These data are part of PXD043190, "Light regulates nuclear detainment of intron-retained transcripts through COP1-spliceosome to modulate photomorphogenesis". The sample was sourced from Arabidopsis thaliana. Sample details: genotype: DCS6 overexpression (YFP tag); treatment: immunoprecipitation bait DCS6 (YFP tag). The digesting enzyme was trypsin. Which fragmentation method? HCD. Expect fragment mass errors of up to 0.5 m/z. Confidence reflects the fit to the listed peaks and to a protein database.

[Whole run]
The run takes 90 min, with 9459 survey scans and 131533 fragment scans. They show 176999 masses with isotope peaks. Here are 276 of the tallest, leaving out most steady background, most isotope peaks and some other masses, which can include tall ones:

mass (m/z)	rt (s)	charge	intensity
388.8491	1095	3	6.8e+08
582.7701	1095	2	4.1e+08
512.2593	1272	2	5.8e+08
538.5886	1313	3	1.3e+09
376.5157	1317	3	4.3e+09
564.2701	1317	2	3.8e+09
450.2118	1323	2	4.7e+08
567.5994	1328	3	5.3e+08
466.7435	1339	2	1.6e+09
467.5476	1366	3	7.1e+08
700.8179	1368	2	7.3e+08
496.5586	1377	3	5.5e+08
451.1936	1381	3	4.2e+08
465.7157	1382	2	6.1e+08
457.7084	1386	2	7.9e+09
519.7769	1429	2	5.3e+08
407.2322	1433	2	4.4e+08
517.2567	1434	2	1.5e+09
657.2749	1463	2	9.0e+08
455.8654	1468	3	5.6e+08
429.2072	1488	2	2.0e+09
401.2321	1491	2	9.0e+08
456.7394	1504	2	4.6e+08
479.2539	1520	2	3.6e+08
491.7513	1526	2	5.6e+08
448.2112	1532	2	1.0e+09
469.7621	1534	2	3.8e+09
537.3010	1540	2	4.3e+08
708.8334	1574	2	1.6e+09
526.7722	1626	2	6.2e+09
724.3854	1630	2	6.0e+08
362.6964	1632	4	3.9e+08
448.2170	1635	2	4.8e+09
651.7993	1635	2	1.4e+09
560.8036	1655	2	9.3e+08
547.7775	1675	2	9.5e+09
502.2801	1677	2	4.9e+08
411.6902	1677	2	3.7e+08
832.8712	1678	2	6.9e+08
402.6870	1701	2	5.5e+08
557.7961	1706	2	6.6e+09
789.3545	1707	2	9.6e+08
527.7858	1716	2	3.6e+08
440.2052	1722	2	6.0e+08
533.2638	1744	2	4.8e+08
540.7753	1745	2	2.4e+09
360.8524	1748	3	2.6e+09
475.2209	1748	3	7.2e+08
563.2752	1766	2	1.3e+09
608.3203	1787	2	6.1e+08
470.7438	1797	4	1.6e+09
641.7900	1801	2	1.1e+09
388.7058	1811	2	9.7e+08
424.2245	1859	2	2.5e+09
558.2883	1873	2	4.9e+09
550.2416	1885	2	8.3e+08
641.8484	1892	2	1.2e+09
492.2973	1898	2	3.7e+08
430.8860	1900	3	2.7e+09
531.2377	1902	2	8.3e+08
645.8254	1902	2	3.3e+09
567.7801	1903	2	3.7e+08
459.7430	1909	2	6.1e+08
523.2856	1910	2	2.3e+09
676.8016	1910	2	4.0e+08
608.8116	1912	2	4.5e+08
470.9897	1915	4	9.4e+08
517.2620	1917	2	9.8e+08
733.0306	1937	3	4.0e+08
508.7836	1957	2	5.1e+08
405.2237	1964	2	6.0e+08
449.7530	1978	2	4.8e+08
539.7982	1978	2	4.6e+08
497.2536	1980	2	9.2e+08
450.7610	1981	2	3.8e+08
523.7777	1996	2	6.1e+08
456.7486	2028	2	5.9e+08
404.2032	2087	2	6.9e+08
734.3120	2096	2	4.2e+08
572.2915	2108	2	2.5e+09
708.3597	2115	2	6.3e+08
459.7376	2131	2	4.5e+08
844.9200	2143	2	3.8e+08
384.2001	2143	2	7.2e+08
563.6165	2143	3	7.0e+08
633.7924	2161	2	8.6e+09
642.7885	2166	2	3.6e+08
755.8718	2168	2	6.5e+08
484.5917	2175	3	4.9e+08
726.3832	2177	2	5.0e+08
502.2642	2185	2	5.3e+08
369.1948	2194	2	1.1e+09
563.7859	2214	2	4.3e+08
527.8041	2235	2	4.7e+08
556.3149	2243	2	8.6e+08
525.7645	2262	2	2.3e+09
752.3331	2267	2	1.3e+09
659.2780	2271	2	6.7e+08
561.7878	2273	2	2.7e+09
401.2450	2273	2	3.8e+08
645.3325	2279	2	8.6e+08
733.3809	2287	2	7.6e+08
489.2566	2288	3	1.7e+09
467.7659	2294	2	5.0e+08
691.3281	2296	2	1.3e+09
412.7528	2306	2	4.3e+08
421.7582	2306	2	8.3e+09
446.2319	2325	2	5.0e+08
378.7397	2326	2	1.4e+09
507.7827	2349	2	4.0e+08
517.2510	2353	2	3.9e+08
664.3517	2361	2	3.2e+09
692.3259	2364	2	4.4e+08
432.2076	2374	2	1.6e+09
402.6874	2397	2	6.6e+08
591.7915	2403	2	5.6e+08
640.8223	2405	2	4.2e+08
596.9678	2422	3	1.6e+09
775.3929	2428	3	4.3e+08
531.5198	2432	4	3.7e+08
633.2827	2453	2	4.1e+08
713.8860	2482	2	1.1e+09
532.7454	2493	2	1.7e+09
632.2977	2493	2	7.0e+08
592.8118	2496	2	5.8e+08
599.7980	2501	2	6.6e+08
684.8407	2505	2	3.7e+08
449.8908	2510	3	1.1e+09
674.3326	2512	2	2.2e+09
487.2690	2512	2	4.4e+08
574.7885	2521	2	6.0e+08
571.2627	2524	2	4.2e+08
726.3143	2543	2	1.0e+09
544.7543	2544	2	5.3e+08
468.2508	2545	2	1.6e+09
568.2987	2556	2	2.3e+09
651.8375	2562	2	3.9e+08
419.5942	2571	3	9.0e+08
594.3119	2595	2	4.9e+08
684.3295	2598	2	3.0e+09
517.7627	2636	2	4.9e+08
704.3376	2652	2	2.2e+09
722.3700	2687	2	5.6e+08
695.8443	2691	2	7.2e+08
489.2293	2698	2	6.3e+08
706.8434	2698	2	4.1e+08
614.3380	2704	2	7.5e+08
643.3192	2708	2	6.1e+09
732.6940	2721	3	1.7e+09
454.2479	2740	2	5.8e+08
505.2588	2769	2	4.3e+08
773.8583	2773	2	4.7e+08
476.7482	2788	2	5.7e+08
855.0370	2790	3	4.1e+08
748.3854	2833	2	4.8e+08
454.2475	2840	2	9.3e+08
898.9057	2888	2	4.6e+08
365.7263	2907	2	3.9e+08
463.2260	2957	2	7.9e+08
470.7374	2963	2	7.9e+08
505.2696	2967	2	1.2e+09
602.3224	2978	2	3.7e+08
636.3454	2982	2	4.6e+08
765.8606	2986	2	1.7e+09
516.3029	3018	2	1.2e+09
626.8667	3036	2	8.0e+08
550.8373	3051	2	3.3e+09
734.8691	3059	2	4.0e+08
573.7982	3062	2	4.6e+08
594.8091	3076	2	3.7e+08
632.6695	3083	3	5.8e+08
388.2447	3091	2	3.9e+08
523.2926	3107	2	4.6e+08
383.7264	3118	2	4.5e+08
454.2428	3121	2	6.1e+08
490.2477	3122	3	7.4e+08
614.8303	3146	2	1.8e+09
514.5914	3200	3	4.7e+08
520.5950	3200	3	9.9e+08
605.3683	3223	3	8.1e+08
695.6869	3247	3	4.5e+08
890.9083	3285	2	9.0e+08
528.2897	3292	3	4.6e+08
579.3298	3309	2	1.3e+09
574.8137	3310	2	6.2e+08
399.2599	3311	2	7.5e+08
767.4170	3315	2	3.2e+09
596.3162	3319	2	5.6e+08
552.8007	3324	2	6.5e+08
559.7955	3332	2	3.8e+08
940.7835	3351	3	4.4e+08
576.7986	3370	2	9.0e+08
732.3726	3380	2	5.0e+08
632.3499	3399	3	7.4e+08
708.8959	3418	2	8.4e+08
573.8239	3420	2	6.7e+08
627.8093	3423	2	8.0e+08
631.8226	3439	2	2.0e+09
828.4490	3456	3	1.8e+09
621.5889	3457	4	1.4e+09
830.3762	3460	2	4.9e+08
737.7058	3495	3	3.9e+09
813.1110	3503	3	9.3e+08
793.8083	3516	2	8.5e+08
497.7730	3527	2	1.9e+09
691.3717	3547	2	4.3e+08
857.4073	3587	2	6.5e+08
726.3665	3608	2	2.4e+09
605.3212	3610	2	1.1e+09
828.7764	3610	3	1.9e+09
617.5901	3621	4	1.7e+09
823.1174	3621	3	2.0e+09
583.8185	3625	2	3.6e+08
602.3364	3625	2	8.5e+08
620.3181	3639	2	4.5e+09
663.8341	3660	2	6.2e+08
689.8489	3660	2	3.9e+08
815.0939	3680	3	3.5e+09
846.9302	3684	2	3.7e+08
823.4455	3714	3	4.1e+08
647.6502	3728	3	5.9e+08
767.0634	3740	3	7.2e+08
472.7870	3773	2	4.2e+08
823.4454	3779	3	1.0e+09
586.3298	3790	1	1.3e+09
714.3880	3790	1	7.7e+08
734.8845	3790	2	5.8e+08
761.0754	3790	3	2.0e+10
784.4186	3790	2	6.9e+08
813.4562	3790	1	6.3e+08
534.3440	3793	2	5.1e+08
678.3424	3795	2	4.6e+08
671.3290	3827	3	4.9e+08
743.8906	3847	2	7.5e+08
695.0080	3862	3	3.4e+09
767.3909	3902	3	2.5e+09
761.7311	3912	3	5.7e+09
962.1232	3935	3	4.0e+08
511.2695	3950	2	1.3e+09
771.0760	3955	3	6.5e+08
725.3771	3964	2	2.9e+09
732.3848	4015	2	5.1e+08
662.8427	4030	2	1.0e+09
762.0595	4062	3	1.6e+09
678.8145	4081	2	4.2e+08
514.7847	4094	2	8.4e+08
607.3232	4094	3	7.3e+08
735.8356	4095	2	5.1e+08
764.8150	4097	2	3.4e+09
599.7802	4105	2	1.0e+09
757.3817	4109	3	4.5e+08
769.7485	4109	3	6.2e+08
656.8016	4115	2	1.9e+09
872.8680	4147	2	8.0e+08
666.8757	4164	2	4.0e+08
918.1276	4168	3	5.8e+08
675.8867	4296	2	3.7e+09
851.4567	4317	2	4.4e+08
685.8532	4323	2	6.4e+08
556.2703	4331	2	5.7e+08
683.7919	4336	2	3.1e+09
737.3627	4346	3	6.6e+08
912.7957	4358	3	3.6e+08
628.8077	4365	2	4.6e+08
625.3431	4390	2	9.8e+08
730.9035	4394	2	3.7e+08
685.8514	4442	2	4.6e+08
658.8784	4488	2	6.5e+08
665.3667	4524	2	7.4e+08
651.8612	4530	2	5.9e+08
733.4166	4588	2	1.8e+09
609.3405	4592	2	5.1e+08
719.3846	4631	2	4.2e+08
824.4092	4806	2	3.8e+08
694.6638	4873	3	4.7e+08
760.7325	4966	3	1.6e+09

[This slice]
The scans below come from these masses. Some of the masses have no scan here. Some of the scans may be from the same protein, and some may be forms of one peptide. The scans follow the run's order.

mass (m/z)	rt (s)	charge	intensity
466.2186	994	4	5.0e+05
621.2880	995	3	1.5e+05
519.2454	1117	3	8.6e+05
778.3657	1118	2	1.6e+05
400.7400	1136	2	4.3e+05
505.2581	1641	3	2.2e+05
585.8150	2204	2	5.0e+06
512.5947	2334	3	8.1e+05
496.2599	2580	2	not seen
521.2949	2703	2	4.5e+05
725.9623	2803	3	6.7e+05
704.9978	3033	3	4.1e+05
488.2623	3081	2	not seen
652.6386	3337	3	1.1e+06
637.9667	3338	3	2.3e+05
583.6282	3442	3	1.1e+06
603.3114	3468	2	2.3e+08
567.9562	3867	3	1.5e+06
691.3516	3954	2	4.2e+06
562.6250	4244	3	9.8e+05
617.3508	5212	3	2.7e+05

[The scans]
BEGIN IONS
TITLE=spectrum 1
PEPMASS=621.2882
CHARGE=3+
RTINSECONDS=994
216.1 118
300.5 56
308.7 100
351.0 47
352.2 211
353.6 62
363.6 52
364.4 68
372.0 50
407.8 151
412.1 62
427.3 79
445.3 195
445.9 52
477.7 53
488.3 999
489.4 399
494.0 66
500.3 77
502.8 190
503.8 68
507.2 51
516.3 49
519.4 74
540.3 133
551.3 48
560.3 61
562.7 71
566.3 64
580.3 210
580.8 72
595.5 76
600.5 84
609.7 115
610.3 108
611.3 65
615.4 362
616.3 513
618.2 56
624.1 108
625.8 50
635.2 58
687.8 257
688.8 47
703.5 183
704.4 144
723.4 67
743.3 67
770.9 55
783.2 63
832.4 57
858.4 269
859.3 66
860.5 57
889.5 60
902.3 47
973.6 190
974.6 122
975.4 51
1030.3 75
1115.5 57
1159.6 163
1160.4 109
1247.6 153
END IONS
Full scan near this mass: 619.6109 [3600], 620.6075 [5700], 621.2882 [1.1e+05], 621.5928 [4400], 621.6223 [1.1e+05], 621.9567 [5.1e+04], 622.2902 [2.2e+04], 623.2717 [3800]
Interpretation: KDRVEDDDGESKPSER
Match confidence: 0.99
Alternatives: none found
Protein: Protein CTR9 homolog (VIP6, B5X0I6)
Fragment annotation:
488.3  y4
616.3  y5
489.4  y4+i
615.4  precursor-H2O³⁺
858.4  b7
687.8  b12²⁺
352.2  y6²⁺
580.3  b10²⁺
445.3  y8²⁺
502.8  y9²⁺
973.6  b8
703.5  y6
1159.6  b10
540.3  y14³⁺
974.6  b8+i
216.1  a2
1160.4  b10+i
624.1  b11²⁺
610.3  b5-H2O
308.7  y5²⁺
1030.3  b9
743.3  b6
859.3  b7+i
560.3  y10²⁺
889.5  y8
832.4  y7

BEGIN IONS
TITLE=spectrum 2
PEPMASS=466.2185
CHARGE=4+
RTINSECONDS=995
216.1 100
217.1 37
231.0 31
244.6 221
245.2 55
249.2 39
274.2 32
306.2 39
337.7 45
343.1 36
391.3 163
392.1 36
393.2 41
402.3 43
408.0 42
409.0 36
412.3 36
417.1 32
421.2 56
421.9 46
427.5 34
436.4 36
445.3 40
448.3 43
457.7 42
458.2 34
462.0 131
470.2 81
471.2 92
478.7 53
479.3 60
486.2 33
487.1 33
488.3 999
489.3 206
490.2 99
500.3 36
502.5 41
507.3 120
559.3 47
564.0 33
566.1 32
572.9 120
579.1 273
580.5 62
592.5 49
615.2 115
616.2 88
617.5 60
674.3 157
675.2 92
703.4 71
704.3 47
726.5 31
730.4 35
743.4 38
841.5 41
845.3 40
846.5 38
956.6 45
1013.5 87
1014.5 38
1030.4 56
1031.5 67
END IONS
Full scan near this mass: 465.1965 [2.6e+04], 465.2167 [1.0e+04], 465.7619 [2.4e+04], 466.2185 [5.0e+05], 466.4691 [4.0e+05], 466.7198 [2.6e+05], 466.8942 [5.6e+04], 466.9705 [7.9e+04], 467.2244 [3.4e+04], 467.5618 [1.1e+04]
Same neutral mass as scan 1, at another charge and at about the same time. The peaks in common include scan 1's b6, b9, b10²⁺, y4, y6 and y8²⁺.
Interpretation: KDRVEDDDGESKPSER
Match confidence: 0.99
Alternatives: none found
Protein: Protein CTR9 homolog (VIP6, B5X0I6)
Fragment annotation:
488.3  y4
579.1  y15³⁺
244.6  y4²⁺
489.3  y4+i
391.3  y3
462.0  precursor-H2O⁴⁺
615.2  b11-H2O²⁺ or b11-NH3²⁺
216.1  a2
471.2  y4-NH3
1013.5  b9-NH3
470.2  y4-H2O
703.4  y6
580.5  b10²⁺
1030.4  b9
445.3  y8²⁺
743.4  b6
1014.5  b9-NH3+i
392.1  y3+i

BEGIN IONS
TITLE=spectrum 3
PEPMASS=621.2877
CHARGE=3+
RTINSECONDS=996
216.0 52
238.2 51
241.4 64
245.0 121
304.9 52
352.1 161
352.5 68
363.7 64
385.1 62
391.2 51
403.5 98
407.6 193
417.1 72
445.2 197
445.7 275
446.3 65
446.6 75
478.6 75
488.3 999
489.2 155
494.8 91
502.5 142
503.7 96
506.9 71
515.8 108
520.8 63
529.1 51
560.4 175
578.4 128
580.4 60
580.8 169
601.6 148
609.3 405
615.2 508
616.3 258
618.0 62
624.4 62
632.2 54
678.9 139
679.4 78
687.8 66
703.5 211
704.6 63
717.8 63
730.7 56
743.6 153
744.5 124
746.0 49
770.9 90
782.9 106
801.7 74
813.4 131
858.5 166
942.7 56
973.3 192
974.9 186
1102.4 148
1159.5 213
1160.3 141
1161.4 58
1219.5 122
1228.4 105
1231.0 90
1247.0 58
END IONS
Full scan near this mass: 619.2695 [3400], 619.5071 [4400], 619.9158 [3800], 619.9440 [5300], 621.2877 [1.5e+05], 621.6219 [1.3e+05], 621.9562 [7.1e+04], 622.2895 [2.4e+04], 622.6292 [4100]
The same precursor as scan 1 and at about the same time. The peaks in common include that scan's b8, b10, b10²⁺, b12²⁺, y4, y6, y8²⁺ and y10²⁺.
Interpretation: KDRVEDDDGESKPSER
Match confidence: 0.99
Alternatives: none found
Protein: Protein CTR9 homolog (VIP6, B5X0I6)
Fragment annotation:
488.3  y4
445.7  y8²⁺
1159.5  b10
703.5  y6
973.3  b8
560.4  y10²⁺
858.5  b7
489.2  y4+i
743.6  b6
1160.3  b10+i
678.9  b12-H2O²⁺
245.0  y4²⁺
515.8  b9²⁺
770.9  b14-H2O²⁺
506.9  b9-H2O²⁺
687.8  b12²⁺
704.6  y6+i
618.0  y11²⁺
580.4  b10²⁺
391.2  y3

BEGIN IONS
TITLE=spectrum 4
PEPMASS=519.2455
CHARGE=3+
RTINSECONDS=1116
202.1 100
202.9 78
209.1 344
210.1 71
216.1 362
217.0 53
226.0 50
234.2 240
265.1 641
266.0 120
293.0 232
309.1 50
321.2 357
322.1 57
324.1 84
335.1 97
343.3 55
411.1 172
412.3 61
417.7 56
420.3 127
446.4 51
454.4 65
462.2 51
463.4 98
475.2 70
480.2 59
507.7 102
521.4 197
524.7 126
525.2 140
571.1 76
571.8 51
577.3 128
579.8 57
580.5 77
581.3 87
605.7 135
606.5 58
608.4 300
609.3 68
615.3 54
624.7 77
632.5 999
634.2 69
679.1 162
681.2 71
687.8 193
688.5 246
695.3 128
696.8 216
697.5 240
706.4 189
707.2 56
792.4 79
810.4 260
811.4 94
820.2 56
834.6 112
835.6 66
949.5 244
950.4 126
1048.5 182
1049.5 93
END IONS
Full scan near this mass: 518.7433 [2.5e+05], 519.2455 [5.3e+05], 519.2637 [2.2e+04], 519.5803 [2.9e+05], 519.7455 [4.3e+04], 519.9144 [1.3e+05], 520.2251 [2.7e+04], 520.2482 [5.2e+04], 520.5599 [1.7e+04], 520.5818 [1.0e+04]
Interpretation: YESQVDKENQTSK
Match confidence: 0.99
Alternatives: none found
Protein: Structural maintenance of chromosomes protein 3 (SMC3, Q56YN8)
Fragment annotation:
632.5  y11²⁺
265.1  a2
949.5  y8
234.2  y2
293.0  b2
687.8  y12-H2O²⁺
706.4  y6
1048.5  y9
525.2  y9²⁺
577.3  y5
950.4  y8+i
834.6  y7
335.1  y3
1049.5  y9+i
835.6  y7+i
480.2  a4
579.8  y10-H2O²⁺
707.2  y6+i
417.7  y7²⁺

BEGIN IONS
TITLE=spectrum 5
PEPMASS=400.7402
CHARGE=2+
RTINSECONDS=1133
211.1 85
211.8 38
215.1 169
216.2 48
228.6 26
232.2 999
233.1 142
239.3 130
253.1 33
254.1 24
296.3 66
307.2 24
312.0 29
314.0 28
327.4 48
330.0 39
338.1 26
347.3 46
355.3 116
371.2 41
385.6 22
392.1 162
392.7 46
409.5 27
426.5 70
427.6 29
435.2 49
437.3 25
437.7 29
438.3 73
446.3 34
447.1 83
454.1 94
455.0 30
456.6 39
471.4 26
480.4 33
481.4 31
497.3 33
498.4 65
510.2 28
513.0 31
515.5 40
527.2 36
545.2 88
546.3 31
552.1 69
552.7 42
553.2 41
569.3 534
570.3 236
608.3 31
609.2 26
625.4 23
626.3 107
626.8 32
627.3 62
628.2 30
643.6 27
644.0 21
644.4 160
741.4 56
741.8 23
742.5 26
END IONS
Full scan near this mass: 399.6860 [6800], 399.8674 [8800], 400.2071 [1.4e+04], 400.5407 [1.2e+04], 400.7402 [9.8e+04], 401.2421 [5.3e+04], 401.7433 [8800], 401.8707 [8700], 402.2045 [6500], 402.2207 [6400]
Interpretation: RVVVDGR
Match confidence: 0.99
Alternatives: none found
Protein: Large ribosomal subunit protein uL13x (RPL13AC, Q9SVR0)
Fragment annotation:
232.2  y2
569.3  b5
570.3  b5+i
644.4  y6
239.3  b2-NH3
355.3  b3
626.3  b6
454.1  b4
545.2  y5
347.3  y3
446.3  y4
546.3  y5+i
608.3  b6-H2O
455.0  b4+i
338.1  b3-NH3
437.3  b4-NH3

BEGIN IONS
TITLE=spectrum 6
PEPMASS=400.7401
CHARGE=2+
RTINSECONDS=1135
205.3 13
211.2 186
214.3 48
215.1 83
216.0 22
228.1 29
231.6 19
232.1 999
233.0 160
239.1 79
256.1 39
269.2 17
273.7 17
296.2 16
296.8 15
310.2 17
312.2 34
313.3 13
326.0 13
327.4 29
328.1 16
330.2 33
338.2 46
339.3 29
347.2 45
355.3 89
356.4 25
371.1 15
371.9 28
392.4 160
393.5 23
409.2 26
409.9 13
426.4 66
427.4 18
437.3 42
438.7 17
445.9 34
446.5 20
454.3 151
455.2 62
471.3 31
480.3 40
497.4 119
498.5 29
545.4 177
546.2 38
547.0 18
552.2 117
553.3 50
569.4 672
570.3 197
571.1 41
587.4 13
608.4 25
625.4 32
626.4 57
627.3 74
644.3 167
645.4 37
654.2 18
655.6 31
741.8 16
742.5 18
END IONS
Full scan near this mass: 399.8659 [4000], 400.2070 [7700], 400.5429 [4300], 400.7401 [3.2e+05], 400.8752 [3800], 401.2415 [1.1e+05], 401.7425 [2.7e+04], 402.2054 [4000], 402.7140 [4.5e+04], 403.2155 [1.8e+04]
The same precursor as scan 5 and at about the same time. Shared peaks include that scan's b3, b4, b5, y2, y3, y5 and y6.
Interpretation: RVVVDGR
Match confidence: 0.99
Alternatives: none found
Protein: Large ribosomal subunit protein uL13x (RPL13AC, Q9SVR0)
Fragment annotation:
232.1  y2
569.4  b5
570.3  b5+i
545.4  y5
644.3  y6
454.3  b4
355.3  b3
215.1  y2-NH3
239.1  b2-NH3
627.3  y6-NH3
455.2  b4+i
338.2  b3-NH3
347.2  y3
437.3  b4-NH3
546.2  y5+i
645.4  y6+i
330.2  y3-NH3
327.4  a3
228.1  a2
608.4  b6-H2O
356.4  b3+i

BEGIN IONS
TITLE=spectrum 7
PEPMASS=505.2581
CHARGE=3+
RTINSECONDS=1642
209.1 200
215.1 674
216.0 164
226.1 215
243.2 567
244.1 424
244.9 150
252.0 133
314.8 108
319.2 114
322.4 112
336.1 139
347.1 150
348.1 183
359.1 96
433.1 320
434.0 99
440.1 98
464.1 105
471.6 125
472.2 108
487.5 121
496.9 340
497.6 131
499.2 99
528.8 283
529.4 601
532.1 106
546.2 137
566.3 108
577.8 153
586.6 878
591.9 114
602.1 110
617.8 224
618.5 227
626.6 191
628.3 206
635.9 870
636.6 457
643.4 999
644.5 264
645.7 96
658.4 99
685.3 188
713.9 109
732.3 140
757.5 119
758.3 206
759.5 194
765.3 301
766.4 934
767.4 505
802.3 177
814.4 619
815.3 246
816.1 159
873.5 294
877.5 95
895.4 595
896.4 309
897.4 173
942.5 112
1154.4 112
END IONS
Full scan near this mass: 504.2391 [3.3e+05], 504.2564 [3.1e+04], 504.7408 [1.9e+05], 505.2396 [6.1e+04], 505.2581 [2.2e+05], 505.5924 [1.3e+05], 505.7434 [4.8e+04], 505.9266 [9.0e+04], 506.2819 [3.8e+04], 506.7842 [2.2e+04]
Interpretation: SGVVDNKGNPINGDK
Match confidence: 0.99
Alternatives: none found
Protein: phosphoglucomutase (alpha-D-glucose-1,6-bisphosphate-dependent) (AT9943_LOCUS5174, A0A7G2E3S3)
Fragment annotation:
643.4  y6
586.6  y11²⁺
635.9  y12²⁺
814.4  y8
433.1  y4
528.8  y10²⁺
644.5  y6+i
815.3  y8+i
617.8  b13-H2O²⁺
226.1  b3-H2O
685.3  y13²⁺
546.2  y5
471.6  y9²⁺
757.5  y7 or b8
319.2  y3
322.4  y6²⁺
942.5  y9
713.9  y14²⁺
499.2  precursor-H2O³⁺
434.0  y4+i
440.1  b5-H2O

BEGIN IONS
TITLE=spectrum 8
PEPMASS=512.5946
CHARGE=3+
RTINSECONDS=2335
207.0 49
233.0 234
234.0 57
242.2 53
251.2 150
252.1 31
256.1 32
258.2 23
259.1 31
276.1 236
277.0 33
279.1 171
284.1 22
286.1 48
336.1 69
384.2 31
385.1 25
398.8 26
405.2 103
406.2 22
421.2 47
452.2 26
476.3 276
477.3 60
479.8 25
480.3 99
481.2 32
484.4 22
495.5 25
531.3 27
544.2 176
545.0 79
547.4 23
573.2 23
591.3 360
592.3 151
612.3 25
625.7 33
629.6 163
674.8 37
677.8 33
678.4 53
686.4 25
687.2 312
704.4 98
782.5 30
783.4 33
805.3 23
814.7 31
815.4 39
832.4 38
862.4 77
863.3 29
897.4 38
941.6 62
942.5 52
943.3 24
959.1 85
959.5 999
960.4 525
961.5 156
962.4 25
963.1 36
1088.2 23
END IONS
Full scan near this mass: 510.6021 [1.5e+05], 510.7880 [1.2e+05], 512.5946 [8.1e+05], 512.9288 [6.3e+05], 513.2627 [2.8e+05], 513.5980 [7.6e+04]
Interpretation: YDGLKPGTLDAETR
Match confidence: 0.99
Alternatives: none found
Protein: Proline-rich spliceosome-associated (PSP) family protein / zinc knuckle (CCHC-type) family protein (MBB18.15, Q93YW4)
Fragment annotation:
959.5  y9
960.4  y9+i
591.3  y5
687.2  y13²⁺
476.3  y4
276.1  y2
544.2  y10²⁺
279.1  b2
629.6  y12²⁺
592.3  y5+i
251.2  a2
405.2  y3
480.3  y9²⁺
704.4  y6
862.4  y8
336.1  b3
477.3  y4+i
815.4  b8-NH3
832.4  b8
863.3  y8+i
686.4  y6-H2O
573.2  y5-H2O
805.3  y7
258.2  y2-H2O
406.2  y3+i

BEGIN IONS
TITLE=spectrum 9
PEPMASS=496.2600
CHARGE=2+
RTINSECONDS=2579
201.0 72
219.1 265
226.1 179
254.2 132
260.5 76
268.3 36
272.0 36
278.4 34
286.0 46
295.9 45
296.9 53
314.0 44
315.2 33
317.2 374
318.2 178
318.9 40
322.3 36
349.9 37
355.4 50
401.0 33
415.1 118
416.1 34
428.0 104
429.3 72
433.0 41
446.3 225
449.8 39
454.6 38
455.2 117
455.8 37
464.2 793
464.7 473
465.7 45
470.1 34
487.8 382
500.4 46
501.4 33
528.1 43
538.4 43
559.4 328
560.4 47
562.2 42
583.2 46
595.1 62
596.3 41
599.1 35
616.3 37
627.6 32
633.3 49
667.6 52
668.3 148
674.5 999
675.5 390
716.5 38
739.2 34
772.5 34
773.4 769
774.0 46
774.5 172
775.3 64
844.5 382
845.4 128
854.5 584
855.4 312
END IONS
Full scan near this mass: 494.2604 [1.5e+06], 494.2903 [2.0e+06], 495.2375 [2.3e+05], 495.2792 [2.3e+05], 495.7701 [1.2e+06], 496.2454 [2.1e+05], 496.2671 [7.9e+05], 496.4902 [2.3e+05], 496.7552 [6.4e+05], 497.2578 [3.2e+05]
Interpretation: M(+15.99)AVDIEGLK
Match confidence: 0.99
Alternatives: none found
Protein: Filament-like plant protein 6 (FPP6, Q9C698)
Fragment annotation:
674.5  y6
773.4  y7
675.5  y6+i
844.5  y8
317.2  y3
559.4  y5
219.1  b2
446.3  y4
318.2  b3
415.1  b4-H2O
429.3  y4-NH3
560.4  y5+i
416.1  b4-H2O+i

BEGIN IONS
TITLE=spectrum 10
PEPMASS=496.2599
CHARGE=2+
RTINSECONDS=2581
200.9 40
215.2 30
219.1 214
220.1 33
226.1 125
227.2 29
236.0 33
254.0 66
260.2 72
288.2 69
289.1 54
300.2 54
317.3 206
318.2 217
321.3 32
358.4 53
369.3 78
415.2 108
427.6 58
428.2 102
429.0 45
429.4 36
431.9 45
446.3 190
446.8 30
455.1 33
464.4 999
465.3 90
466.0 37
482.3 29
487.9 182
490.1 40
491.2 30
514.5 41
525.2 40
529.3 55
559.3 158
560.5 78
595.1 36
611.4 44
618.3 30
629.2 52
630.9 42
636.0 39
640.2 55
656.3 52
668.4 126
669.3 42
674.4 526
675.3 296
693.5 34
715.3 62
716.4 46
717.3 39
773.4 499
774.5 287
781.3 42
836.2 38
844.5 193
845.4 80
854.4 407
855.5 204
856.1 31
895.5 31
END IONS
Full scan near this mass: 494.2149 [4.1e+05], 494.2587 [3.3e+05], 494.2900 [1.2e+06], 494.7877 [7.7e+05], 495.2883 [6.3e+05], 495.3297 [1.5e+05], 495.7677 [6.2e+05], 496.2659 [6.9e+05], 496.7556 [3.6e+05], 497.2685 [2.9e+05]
The same precursor as scan 9 and at about the same time. The peaks in common include that scan's b2, b3, y3, y4, y5, y6, y7 and y8.
Interpretation: M(+15.99)AVDIEGLK
Match confidence: 0.99
Alternatives: none found
Protein: Filament-like plant protein 6 (FPP6, Q9C698)
Fragment annotation:
674.4  y6
773.4  y7
675.3  b6
774.5  y7+i
318.2  b3
219.1  b2
317.3  y3
844.5  y8
446.3  y4
559.3  y5
415.2  b4-H2O
428.2  y4-H2O
845.4  b8
560.5  y5+i
260.2  y2
656.3  y6-H2O

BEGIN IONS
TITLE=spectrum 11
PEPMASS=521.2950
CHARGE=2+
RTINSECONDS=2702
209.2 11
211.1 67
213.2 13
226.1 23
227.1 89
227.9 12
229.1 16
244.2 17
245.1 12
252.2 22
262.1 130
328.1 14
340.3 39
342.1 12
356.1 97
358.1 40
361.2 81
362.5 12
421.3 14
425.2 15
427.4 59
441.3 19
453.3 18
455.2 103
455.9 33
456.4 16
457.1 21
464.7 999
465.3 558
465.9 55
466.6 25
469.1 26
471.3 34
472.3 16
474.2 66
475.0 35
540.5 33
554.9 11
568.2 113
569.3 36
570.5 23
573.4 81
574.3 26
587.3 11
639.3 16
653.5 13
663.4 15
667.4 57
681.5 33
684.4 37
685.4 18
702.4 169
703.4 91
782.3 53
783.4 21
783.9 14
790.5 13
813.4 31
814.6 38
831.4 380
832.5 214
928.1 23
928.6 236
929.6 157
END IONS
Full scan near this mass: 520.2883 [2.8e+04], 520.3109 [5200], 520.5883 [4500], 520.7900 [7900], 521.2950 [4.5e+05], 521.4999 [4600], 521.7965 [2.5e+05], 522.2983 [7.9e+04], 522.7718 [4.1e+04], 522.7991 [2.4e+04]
Interpretation: LPEEVLVDK
Match confidence: 0.99
Alternatives: none found
Protein: Adenylate kinase 1, chloroplastic (ADK, Q9ZUU1)
Fragment annotation:
464.7  y8²⁺
831.4  y7
928.6  y8
832.5  y7+i
702.4  y6
929.6  y8+i
262.1  y2
568.2  b5
703.4  y6+i
361.2  y3
573.4  y5
211.1  b2
474.2  y4
340.3  b3
684.4  y6-H2O
569.3  b5+i
681.5  b6
813.4  y7-H2O
574.3  y5+i
469.1  b4

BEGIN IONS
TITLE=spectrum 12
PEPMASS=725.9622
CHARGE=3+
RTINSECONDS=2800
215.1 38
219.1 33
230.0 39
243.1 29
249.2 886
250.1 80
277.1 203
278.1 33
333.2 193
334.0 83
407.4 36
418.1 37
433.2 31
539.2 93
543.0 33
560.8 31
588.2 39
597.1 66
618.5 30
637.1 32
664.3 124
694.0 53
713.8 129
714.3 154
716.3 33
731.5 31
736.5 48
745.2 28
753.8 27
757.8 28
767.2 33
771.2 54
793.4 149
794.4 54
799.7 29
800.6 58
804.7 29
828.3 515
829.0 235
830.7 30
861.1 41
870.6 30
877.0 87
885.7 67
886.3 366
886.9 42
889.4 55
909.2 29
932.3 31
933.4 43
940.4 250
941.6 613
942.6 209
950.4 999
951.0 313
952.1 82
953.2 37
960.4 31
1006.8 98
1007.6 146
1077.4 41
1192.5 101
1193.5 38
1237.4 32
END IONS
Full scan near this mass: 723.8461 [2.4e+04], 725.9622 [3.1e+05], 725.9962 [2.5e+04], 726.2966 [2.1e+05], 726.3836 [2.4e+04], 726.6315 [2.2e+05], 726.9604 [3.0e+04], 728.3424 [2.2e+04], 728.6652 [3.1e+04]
Interpretation: YIEDGGDSFDHFESEDSAR
Match confidence: 0.99
Alternatives: none found
Protein: F11P17.17 protein (F11P17.17, O22735)
Fragment annotation:
950.4  y17²⁺
249.2  a2
941.6  y17-H2O²⁺
828.3  y15²⁺
886.3  y16²⁺
940.4  y8
277.1  b2
333.2  y3
793.4  y7
713.8  y12²⁺
664.3  y6
1192.5  y10
1006.8  y18²⁺
539.2  y9²⁺
877.0  y16-H2O²⁺
771.2  y13²⁺
794.4  y7+i
1077.4  y9
1193.5  y10+i

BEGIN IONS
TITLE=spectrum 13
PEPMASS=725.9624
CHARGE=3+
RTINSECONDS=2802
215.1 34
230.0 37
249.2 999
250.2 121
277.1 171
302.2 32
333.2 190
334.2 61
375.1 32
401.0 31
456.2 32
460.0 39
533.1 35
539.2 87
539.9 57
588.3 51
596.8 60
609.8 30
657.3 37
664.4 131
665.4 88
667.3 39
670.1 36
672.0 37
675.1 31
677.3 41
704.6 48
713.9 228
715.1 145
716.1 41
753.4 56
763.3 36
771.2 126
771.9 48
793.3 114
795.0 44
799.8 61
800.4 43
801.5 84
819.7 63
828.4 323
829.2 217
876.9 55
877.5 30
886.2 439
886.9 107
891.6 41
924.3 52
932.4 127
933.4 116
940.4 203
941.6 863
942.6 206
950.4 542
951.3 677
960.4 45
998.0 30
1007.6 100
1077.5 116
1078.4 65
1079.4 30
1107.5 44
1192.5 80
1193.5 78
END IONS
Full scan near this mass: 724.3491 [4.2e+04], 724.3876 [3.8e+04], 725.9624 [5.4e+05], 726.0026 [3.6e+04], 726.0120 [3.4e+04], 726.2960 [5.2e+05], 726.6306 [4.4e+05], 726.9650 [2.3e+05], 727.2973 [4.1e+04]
Same precursor as scan 12 and at about the same time. Recurring here: scan 12's y9, y9²⁺, y10, y12²⁺, y13²⁺, y15²⁺, y16²⁺ and y17²⁺.
Interpretation: YIEDGGDSFDHFESEDSAR
Match confidence: 0.99
Alternatives: none found
Protein: F11P17.17 protein (F11P17.17, O22735)
Fragment annotation:
249.2  a2
950.4  y17²⁺
886.2  y16²⁺
828.4  y15²⁺
713.9  y12²⁺
940.4  y8
333.2  y3
277.1  b2
664.4  y6
771.2  y13²⁺
1077.5  y9
793.3  y7
539.2  y9²⁺
1192.5  y10
1078.4  y9+i
799.8  y14²⁺
596.8  y10²⁺
609.8  b11-H2O²⁺

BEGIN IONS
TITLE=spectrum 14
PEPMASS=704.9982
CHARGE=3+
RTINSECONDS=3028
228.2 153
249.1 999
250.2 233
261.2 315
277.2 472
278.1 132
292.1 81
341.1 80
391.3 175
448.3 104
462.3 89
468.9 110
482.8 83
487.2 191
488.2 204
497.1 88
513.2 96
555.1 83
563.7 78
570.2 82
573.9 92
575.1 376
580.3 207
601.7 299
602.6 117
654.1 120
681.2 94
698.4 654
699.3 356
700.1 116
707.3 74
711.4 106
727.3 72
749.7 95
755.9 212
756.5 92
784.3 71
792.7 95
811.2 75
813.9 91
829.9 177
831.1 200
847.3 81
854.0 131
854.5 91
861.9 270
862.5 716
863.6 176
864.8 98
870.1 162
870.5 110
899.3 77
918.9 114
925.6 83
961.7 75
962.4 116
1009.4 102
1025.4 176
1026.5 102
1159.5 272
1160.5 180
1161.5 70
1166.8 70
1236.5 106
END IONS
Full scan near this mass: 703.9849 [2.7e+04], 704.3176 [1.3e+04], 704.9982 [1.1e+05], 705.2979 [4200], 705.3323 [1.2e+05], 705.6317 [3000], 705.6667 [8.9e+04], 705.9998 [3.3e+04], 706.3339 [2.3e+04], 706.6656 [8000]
Interpretation: YLNPDGM(+15.99)FPNHIPNPENK
Match confidence: 0.99
Alternatives: none found
Protein: phosphoglucomutase (alpha-D-glucose-1,6-bisphosphate-dependent) (AT9943_LOCUS5174, A0A7G2E3S3)
Fragment annotation:
249.1  a2
862.5  b15²⁺
698.4  y6
277.2  b2
575.1  y15³⁺
699.3  y6+i
261.2  y2
1159.5  y10
861.9  y15²⁺
755.9  y13²⁺
580.3  y10²⁺
488.2  b4
487.2  y4
1160.5  y10+i
391.3  b3
654.1  y11²⁺
918.9  y16²⁺
727.3  y12²⁺

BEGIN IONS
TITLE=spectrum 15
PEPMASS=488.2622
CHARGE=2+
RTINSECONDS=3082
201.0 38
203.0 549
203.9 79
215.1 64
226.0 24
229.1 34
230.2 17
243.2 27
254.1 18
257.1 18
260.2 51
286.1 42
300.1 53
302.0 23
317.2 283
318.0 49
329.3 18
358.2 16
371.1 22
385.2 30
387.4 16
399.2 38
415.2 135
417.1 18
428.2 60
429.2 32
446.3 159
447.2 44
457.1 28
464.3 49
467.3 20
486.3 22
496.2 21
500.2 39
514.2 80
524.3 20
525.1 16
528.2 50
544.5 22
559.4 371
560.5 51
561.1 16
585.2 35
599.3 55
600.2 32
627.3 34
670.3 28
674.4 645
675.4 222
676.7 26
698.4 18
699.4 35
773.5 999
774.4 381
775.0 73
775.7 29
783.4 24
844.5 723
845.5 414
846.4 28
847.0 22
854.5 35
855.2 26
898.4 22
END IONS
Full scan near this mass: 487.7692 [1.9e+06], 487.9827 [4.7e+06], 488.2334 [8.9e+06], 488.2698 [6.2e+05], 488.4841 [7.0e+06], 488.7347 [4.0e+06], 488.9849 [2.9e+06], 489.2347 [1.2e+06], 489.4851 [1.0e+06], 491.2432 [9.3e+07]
Relative to scan 10, the neutral mass is about 16.00 Da lighter. Shared peaks include that scan's y2, y3, y4, y5, y6, y7 and y8. Moved by the same mass: scan 10's b2 to 203.0.
Interpretation: MAVDIEGLK
Match confidence: 0.99
Alternatives: none found
Protein: Filament-like plant protein 6 (FPP6, Q9C698)
Fragment annotation:
773.5  y7
844.5  y8
674.4  y6
203.0  b2
845.5  y8+i
774.4  y7+i
559.4  y5
317.2  y3
675.4  y6+i
446.3  y4
428.2  y4-H2O
260.2  y2
560.5  y5+i
447.2  y4+i
399.2  b4-H2O
243.2  y2-NH3
698.4  b7-H2O

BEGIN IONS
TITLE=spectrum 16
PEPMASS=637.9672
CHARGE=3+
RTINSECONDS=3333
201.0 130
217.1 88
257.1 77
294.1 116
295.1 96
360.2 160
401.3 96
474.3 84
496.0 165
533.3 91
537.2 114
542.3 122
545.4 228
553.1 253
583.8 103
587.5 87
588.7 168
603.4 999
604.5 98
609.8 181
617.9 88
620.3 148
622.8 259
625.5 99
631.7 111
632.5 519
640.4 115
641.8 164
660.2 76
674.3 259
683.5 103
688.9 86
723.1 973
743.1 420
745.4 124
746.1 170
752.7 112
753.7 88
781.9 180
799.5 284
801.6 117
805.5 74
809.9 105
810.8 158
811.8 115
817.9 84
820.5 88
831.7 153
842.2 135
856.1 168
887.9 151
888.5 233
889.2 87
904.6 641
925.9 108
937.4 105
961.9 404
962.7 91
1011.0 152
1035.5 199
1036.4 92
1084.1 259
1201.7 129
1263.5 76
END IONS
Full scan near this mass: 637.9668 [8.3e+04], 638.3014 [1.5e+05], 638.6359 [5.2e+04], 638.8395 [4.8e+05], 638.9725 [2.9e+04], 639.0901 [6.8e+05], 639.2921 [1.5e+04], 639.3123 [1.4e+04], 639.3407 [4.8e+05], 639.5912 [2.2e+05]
Interpretation: HFEREEFESALENFK
Match confidence: 0.98
Alternatives: none found
Protein: Protein CTR9 homolog (VIP6, B5X0I6)
Fragment annotation:
622.8  b10-H2O²⁺
553.1  b8²⁺ or b4-NH3
887.9  y14²⁺
294.1  y2
537.2  y4
752.7  b12²⁺
631.7  b10²⁺
809.9  b13²⁺
937.4  y8
587.5  b9-H2O²⁺
257.1  a2
805.5  y13-H2O²⁺

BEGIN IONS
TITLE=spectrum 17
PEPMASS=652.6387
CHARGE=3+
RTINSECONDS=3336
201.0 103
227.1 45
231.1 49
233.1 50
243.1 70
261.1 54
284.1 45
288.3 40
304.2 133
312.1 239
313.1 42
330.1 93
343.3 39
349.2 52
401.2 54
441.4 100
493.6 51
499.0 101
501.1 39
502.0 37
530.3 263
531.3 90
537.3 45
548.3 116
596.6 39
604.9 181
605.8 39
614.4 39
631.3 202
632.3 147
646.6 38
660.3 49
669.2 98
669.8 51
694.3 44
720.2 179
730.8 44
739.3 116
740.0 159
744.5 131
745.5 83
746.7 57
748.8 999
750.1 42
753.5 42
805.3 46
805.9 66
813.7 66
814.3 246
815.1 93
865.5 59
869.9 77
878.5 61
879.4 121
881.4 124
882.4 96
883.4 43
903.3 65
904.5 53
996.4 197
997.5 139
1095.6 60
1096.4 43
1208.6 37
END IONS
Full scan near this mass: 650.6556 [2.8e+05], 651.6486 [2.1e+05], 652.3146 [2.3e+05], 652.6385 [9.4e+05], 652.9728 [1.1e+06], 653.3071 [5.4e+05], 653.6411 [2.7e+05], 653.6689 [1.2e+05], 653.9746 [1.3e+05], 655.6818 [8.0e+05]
Interpretation: EAEMGTELVDHLTPEER
Match confidence: 0.99
Alternatives: none found
Protein: Structural maintenance of chromosomes protein 3 (SMC3, Q56YN8)
Fragment annotation:
748.8  y13²⁺
530.3  y4
814.3  y14²⁺
312.1  b3-H2O
631.3  y5
996.4  y8
604.9  y10²⁺
720.2  y12²⁺ or a7
997.5  y8+i
304.2  y2
744.5  y6
881.4  y7
548.3  y9²⁺
201.0  b2
499.0  y8²⁺
441.4  y7²⁺
669.2  y11²⁺
330.1  b3
531.3  y4+i
745.5  y6+i
878.5  y15²⁺
1095.6  y9
660.3  y11-H2O²⁺
1096.4  y9+i
614.4  y5-NH3
1208.6  y10

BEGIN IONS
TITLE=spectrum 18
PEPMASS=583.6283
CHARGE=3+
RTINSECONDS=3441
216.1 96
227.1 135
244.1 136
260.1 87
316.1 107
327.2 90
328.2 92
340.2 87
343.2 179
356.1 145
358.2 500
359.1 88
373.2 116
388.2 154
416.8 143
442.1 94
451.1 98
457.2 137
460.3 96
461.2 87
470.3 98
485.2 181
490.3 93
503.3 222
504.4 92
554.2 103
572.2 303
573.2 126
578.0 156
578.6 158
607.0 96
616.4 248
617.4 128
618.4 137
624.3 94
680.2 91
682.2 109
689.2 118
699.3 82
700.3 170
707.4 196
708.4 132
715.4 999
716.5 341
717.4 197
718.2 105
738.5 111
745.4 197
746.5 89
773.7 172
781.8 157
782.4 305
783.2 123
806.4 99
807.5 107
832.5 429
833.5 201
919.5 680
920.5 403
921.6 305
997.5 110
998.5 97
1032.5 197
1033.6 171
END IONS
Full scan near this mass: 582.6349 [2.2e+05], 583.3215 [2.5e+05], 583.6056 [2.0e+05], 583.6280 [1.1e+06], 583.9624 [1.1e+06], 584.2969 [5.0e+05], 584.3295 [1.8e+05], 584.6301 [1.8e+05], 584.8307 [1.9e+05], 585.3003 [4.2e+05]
Interpretation: WGEESQLSSEIDKLK
Match confidence: 0.99
Alternatives: none found
Protein: Structural maintenance of chromosomes protein 3 (SMC3, Q56YN8)
Fragment annotation:
919.5  y8
832.5  y7
920.5  y8+i
782.4  y14²⁺
616.4  y5
503.3  y4
833.5  y7+i
745.4  y6
1032.5  y9
388.2  y3
416.8  y7²⁺ or y11³⁺
244.1  b2
617.4  y5+i
373.2  b3 or y6²⁺
216.1  a2
460.3  y8²⁺
504.4  y4+i
746.5  y6+i
260.1  y2
699.3  b6-H2O

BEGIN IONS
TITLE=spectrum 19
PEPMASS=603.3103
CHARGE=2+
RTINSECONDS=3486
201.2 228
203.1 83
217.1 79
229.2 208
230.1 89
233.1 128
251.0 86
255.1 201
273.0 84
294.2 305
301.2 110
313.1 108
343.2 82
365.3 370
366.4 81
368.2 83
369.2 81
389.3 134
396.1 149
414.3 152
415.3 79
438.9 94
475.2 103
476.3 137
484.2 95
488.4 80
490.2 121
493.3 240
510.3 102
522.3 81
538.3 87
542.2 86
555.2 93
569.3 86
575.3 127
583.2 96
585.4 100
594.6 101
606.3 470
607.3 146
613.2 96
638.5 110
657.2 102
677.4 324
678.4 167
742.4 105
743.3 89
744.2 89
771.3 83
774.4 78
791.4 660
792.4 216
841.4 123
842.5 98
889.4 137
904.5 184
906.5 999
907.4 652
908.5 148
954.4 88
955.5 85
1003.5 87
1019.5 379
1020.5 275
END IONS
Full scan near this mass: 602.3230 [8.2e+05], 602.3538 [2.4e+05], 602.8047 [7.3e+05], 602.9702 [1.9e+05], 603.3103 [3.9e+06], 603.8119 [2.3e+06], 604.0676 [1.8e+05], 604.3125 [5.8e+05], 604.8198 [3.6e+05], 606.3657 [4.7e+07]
Interpretation: GEIDNALQAFK
Match confidence: 0.99
Alternatives: none found
Protein: Protein CTR9 homolog (VIP6, B5X0I6)
Fragment annotation:
906.5  y8
791.4  y7
907.4  y8+i
606.3  y5
1019.5  y9
365.3  y3
677.4  y6
294.2  y2
1020.5  y9+i
493.3  y4
792.4  y7+i
678.4  y6+i
607.3  y5+i
476.3  y4-NH3
841.4  b8
475.2  y4-H2O
510.3  y9²⁺
583.2  b6-NH3
366.4  y3+i
774.4  y7-NH3

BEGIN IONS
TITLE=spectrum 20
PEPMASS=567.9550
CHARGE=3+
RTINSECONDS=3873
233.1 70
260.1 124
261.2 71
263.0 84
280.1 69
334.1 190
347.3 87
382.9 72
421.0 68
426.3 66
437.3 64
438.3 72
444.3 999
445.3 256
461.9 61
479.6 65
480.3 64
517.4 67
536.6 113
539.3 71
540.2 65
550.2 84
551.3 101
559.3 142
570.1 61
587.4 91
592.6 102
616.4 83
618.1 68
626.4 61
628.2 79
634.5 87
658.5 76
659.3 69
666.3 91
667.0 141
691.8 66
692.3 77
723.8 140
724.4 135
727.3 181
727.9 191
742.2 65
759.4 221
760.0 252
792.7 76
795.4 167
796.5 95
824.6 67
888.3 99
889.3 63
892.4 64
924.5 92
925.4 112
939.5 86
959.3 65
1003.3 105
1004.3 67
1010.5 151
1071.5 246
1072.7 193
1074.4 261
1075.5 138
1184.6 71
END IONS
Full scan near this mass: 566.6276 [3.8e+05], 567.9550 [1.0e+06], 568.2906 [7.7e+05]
Interpretation: ALADM(+15.99)IFEHVDPSLK
Match confidence: 0.99
Alternatives: none found
Protein: Nicotinate-nucleotide pyrophosphorylase [carboxylating], chloroplastic (QPT, Q9ZU32)
Fragment annotation:
444.3  y4
445.3  y4+i
1071.5  y9
759.4  y13²⁺
795.4  y7
559.3  y5
723.8  y12²⁺
260.1  y2
536.6  y9²⁺
592.6  y10²⁺
796.5  y7+i
924.5  y8
666.3  y11²⁺
347.3  y3
658.5  y6
1184.6  y10
280.1  y5²⁺
426.3  y4-H2O

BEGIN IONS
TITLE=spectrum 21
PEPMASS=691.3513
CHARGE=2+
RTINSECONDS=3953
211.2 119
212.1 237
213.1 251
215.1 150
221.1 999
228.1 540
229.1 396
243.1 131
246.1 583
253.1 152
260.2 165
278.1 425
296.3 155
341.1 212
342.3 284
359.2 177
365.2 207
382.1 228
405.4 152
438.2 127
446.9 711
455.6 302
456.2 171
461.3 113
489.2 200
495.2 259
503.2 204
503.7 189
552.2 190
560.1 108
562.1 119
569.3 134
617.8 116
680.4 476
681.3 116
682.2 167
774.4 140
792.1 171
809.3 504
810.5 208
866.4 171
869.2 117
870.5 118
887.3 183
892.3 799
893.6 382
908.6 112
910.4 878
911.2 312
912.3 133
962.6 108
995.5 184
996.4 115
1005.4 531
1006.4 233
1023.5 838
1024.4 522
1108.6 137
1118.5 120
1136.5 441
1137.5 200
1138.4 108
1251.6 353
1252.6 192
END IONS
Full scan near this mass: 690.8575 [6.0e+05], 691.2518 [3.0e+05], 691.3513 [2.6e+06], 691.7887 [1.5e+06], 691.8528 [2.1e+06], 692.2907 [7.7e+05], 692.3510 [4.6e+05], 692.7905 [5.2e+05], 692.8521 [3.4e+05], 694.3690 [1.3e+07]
Interpretation: HDELGQETLLNL
Match confidence: 0.99
Alternatives: none found
Protein: 26S proteasome non-ATPase regulatory subunit 3 homolog A (RPN3A, Q9LNU4) (or a close relative)
Fragment annotation:
910.4  b8
1023.5  b9
892.3  b8-H2O
246.1  y2
228.1  y2-H2O
1005.4  b9-H2O
1024.4  b9+i
809.3  b7
680.4  b6
1136.5  b10
911.2  b8+i
455.6  b8²⁺
495.2  b4
1006.4  b9-H2O+i
382.1  b3
341.1  y3-H2O or b6²⁺
810.5  b7+i
1137.5  b10+i
552.2  b5
995.5  a9
359.2  y3
253.1  b2
1108.6  a10
1118.5  b10-H2O
681.3  b6+i

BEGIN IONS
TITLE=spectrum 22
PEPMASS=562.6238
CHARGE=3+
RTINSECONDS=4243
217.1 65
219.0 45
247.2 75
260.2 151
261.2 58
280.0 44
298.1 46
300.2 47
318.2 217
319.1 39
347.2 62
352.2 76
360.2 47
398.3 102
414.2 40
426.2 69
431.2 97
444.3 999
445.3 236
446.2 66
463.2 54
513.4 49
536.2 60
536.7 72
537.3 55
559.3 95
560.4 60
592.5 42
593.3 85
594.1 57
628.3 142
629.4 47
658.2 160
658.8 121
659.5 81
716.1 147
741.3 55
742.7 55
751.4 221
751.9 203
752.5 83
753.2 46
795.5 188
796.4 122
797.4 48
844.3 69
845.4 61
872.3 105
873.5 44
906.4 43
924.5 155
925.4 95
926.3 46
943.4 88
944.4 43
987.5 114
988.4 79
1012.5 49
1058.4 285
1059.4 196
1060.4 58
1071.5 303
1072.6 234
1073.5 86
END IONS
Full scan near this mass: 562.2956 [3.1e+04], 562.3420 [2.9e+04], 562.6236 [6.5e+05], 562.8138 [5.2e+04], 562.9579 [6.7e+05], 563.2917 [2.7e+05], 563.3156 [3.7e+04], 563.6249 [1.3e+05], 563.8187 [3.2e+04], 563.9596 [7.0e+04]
Relative to scan 20, the neutral mass is about 15.99 Da lighter. The peaks in common include that scan's y2, y3, y4, y5, y7, y8 and y9. Shifted by that mass, divided by the ion's charge: scan 20's y12²⁺ to 716.1, y13²⁺ to 751.4.
Interpretation: ALADMIFEHVDPSLK
Match confidence: 0.99
Alternatives: none found
Protein: Nicotinate-nucleotide pyrophosphorylase [carboxylating], chloroplastic (QPT, Q9ZU32)
Fragment annotation:
444.3  y4
1071.5  y9
445.3  y4+i
1072.6  y9+i
751.4  y13²⁺
795.5  y7
658.2  y6 or y11²⁺
924.5  y8
260.2  y2
716.1  y12²⁺
796.4  y7+i
398.3  y7²⁺
925.4  y8+i
559.3  y5
593.3  y10²⁺
426.2  y4-H2O
347.2  y3

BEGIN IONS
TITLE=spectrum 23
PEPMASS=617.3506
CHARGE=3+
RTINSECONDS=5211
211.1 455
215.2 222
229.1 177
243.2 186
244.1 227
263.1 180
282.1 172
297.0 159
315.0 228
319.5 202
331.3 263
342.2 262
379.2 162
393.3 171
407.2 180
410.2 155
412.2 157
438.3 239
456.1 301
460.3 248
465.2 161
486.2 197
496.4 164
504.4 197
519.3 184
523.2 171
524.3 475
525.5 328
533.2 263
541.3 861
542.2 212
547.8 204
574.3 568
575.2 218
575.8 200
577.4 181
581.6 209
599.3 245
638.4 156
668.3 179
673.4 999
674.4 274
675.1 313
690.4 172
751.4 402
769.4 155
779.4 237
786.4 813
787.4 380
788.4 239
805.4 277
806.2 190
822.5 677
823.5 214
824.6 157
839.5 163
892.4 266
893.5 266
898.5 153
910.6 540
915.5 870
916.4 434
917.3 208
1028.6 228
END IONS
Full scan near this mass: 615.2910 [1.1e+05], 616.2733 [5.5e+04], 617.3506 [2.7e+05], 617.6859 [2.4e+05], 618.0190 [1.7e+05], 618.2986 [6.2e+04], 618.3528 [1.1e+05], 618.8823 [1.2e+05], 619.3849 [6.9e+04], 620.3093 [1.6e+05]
Interpretation: AQNNLPLAIELVNEALK
Match confidence: 0.99
Alternatives: none found
Protein: Protein CTR9 homolog (VIP6, B5X0I6)
Fragment annotation:
673.4  y6
915.5  y8
541.3  b5
786.4  y7
822.5  b8
574.3  y5
916.4  y8+i
751.4  b7
787.4  y7+i
674.4  y6+i
331.3  y3
460.3  y4
1028.6  y9
575.2  y5+i
823.5  b8+i
542.2  b5+i
243.2  y2-NH3
412.2  b8²⁺
638.4  b6
410.2  b4-H2O
898.5  y8-NH3

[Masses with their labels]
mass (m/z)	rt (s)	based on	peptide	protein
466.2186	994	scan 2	KDRVEDDDGESKPSER	VIP6
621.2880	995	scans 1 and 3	KDRVEDDDGESKPSER	VIP6
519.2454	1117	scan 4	YESQVDKENQTSK	SMC3
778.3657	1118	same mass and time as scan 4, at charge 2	YESQVDKENQTSK	SMC3
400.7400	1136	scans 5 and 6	RVVVDGR	RPL13AC
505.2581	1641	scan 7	SGVVDNKGNPINGDK	phosphoglucomutase (alpha-D-glucose-1,6-bisphosphate-dependent) (A0A7G2E3S3)
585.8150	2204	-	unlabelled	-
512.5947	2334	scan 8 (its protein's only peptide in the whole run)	YDGLKPGTLDAETR	MBB18.15 (rests on one peptide)
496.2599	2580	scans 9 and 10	M(+15.99)AVDIEGLK	FPP6
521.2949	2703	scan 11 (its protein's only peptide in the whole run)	LPEEVLVDK	ADK (rests on one peptide)
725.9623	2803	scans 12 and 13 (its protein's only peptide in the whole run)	YIEDGGDSFDHFESEDSAR	F11P17.17 (rests on one peptide)
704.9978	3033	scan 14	YLNPDGM(+15.99)FPNHIPNPENK	phosphoglucomutase (alpha-D-glucose-1,6-bisphosphate-dependent) (A0A7G2E3S3)
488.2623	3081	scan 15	MAVDIEGLK	FPP6
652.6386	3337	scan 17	EAEMGTELVDHLTPEER	SMC3
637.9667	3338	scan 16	HFEREEFESALENFK	VIP6
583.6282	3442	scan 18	WGEESQLSSEIDKLK	SMC3
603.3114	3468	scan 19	GEIDNALQAFK	VIP6
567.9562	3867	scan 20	ALADM(+15.99)IFEHVDPSLK	QPT
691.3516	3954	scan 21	HDELGQETLLNL	RPN3A (or a close relative)
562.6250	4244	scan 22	ALADMIFEHVDPSLK	QPT
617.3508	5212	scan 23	AQNNLPLAIELVNEALK	VIP6

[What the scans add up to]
- Scans 1, 2, 3, 16, 19 and 23: 4 peptides of Protein CTR9 homolog (VIP6, B5X0I6). These scans cover residues 142-152, 459-473, 570-586 and 937-952 of its 1091 residues.
- Scans 4, 17 and 18: 3 peptides of Structural maintenance of chromosomes protein 3 (SMC3, Q56YN8). These scans cover residues 351-363, 473-487 and 768-784 of its 1204 residues.
- Scans 7 and 14: 2 peptides of phosphoglucomutase (alpha-D-glucose-1,6-bisphosphate-dependent) (AT9943_LOCUS5174, A0A7G2E3S3). These scans cover residues 464-481 and 509-523 of its 783 residues.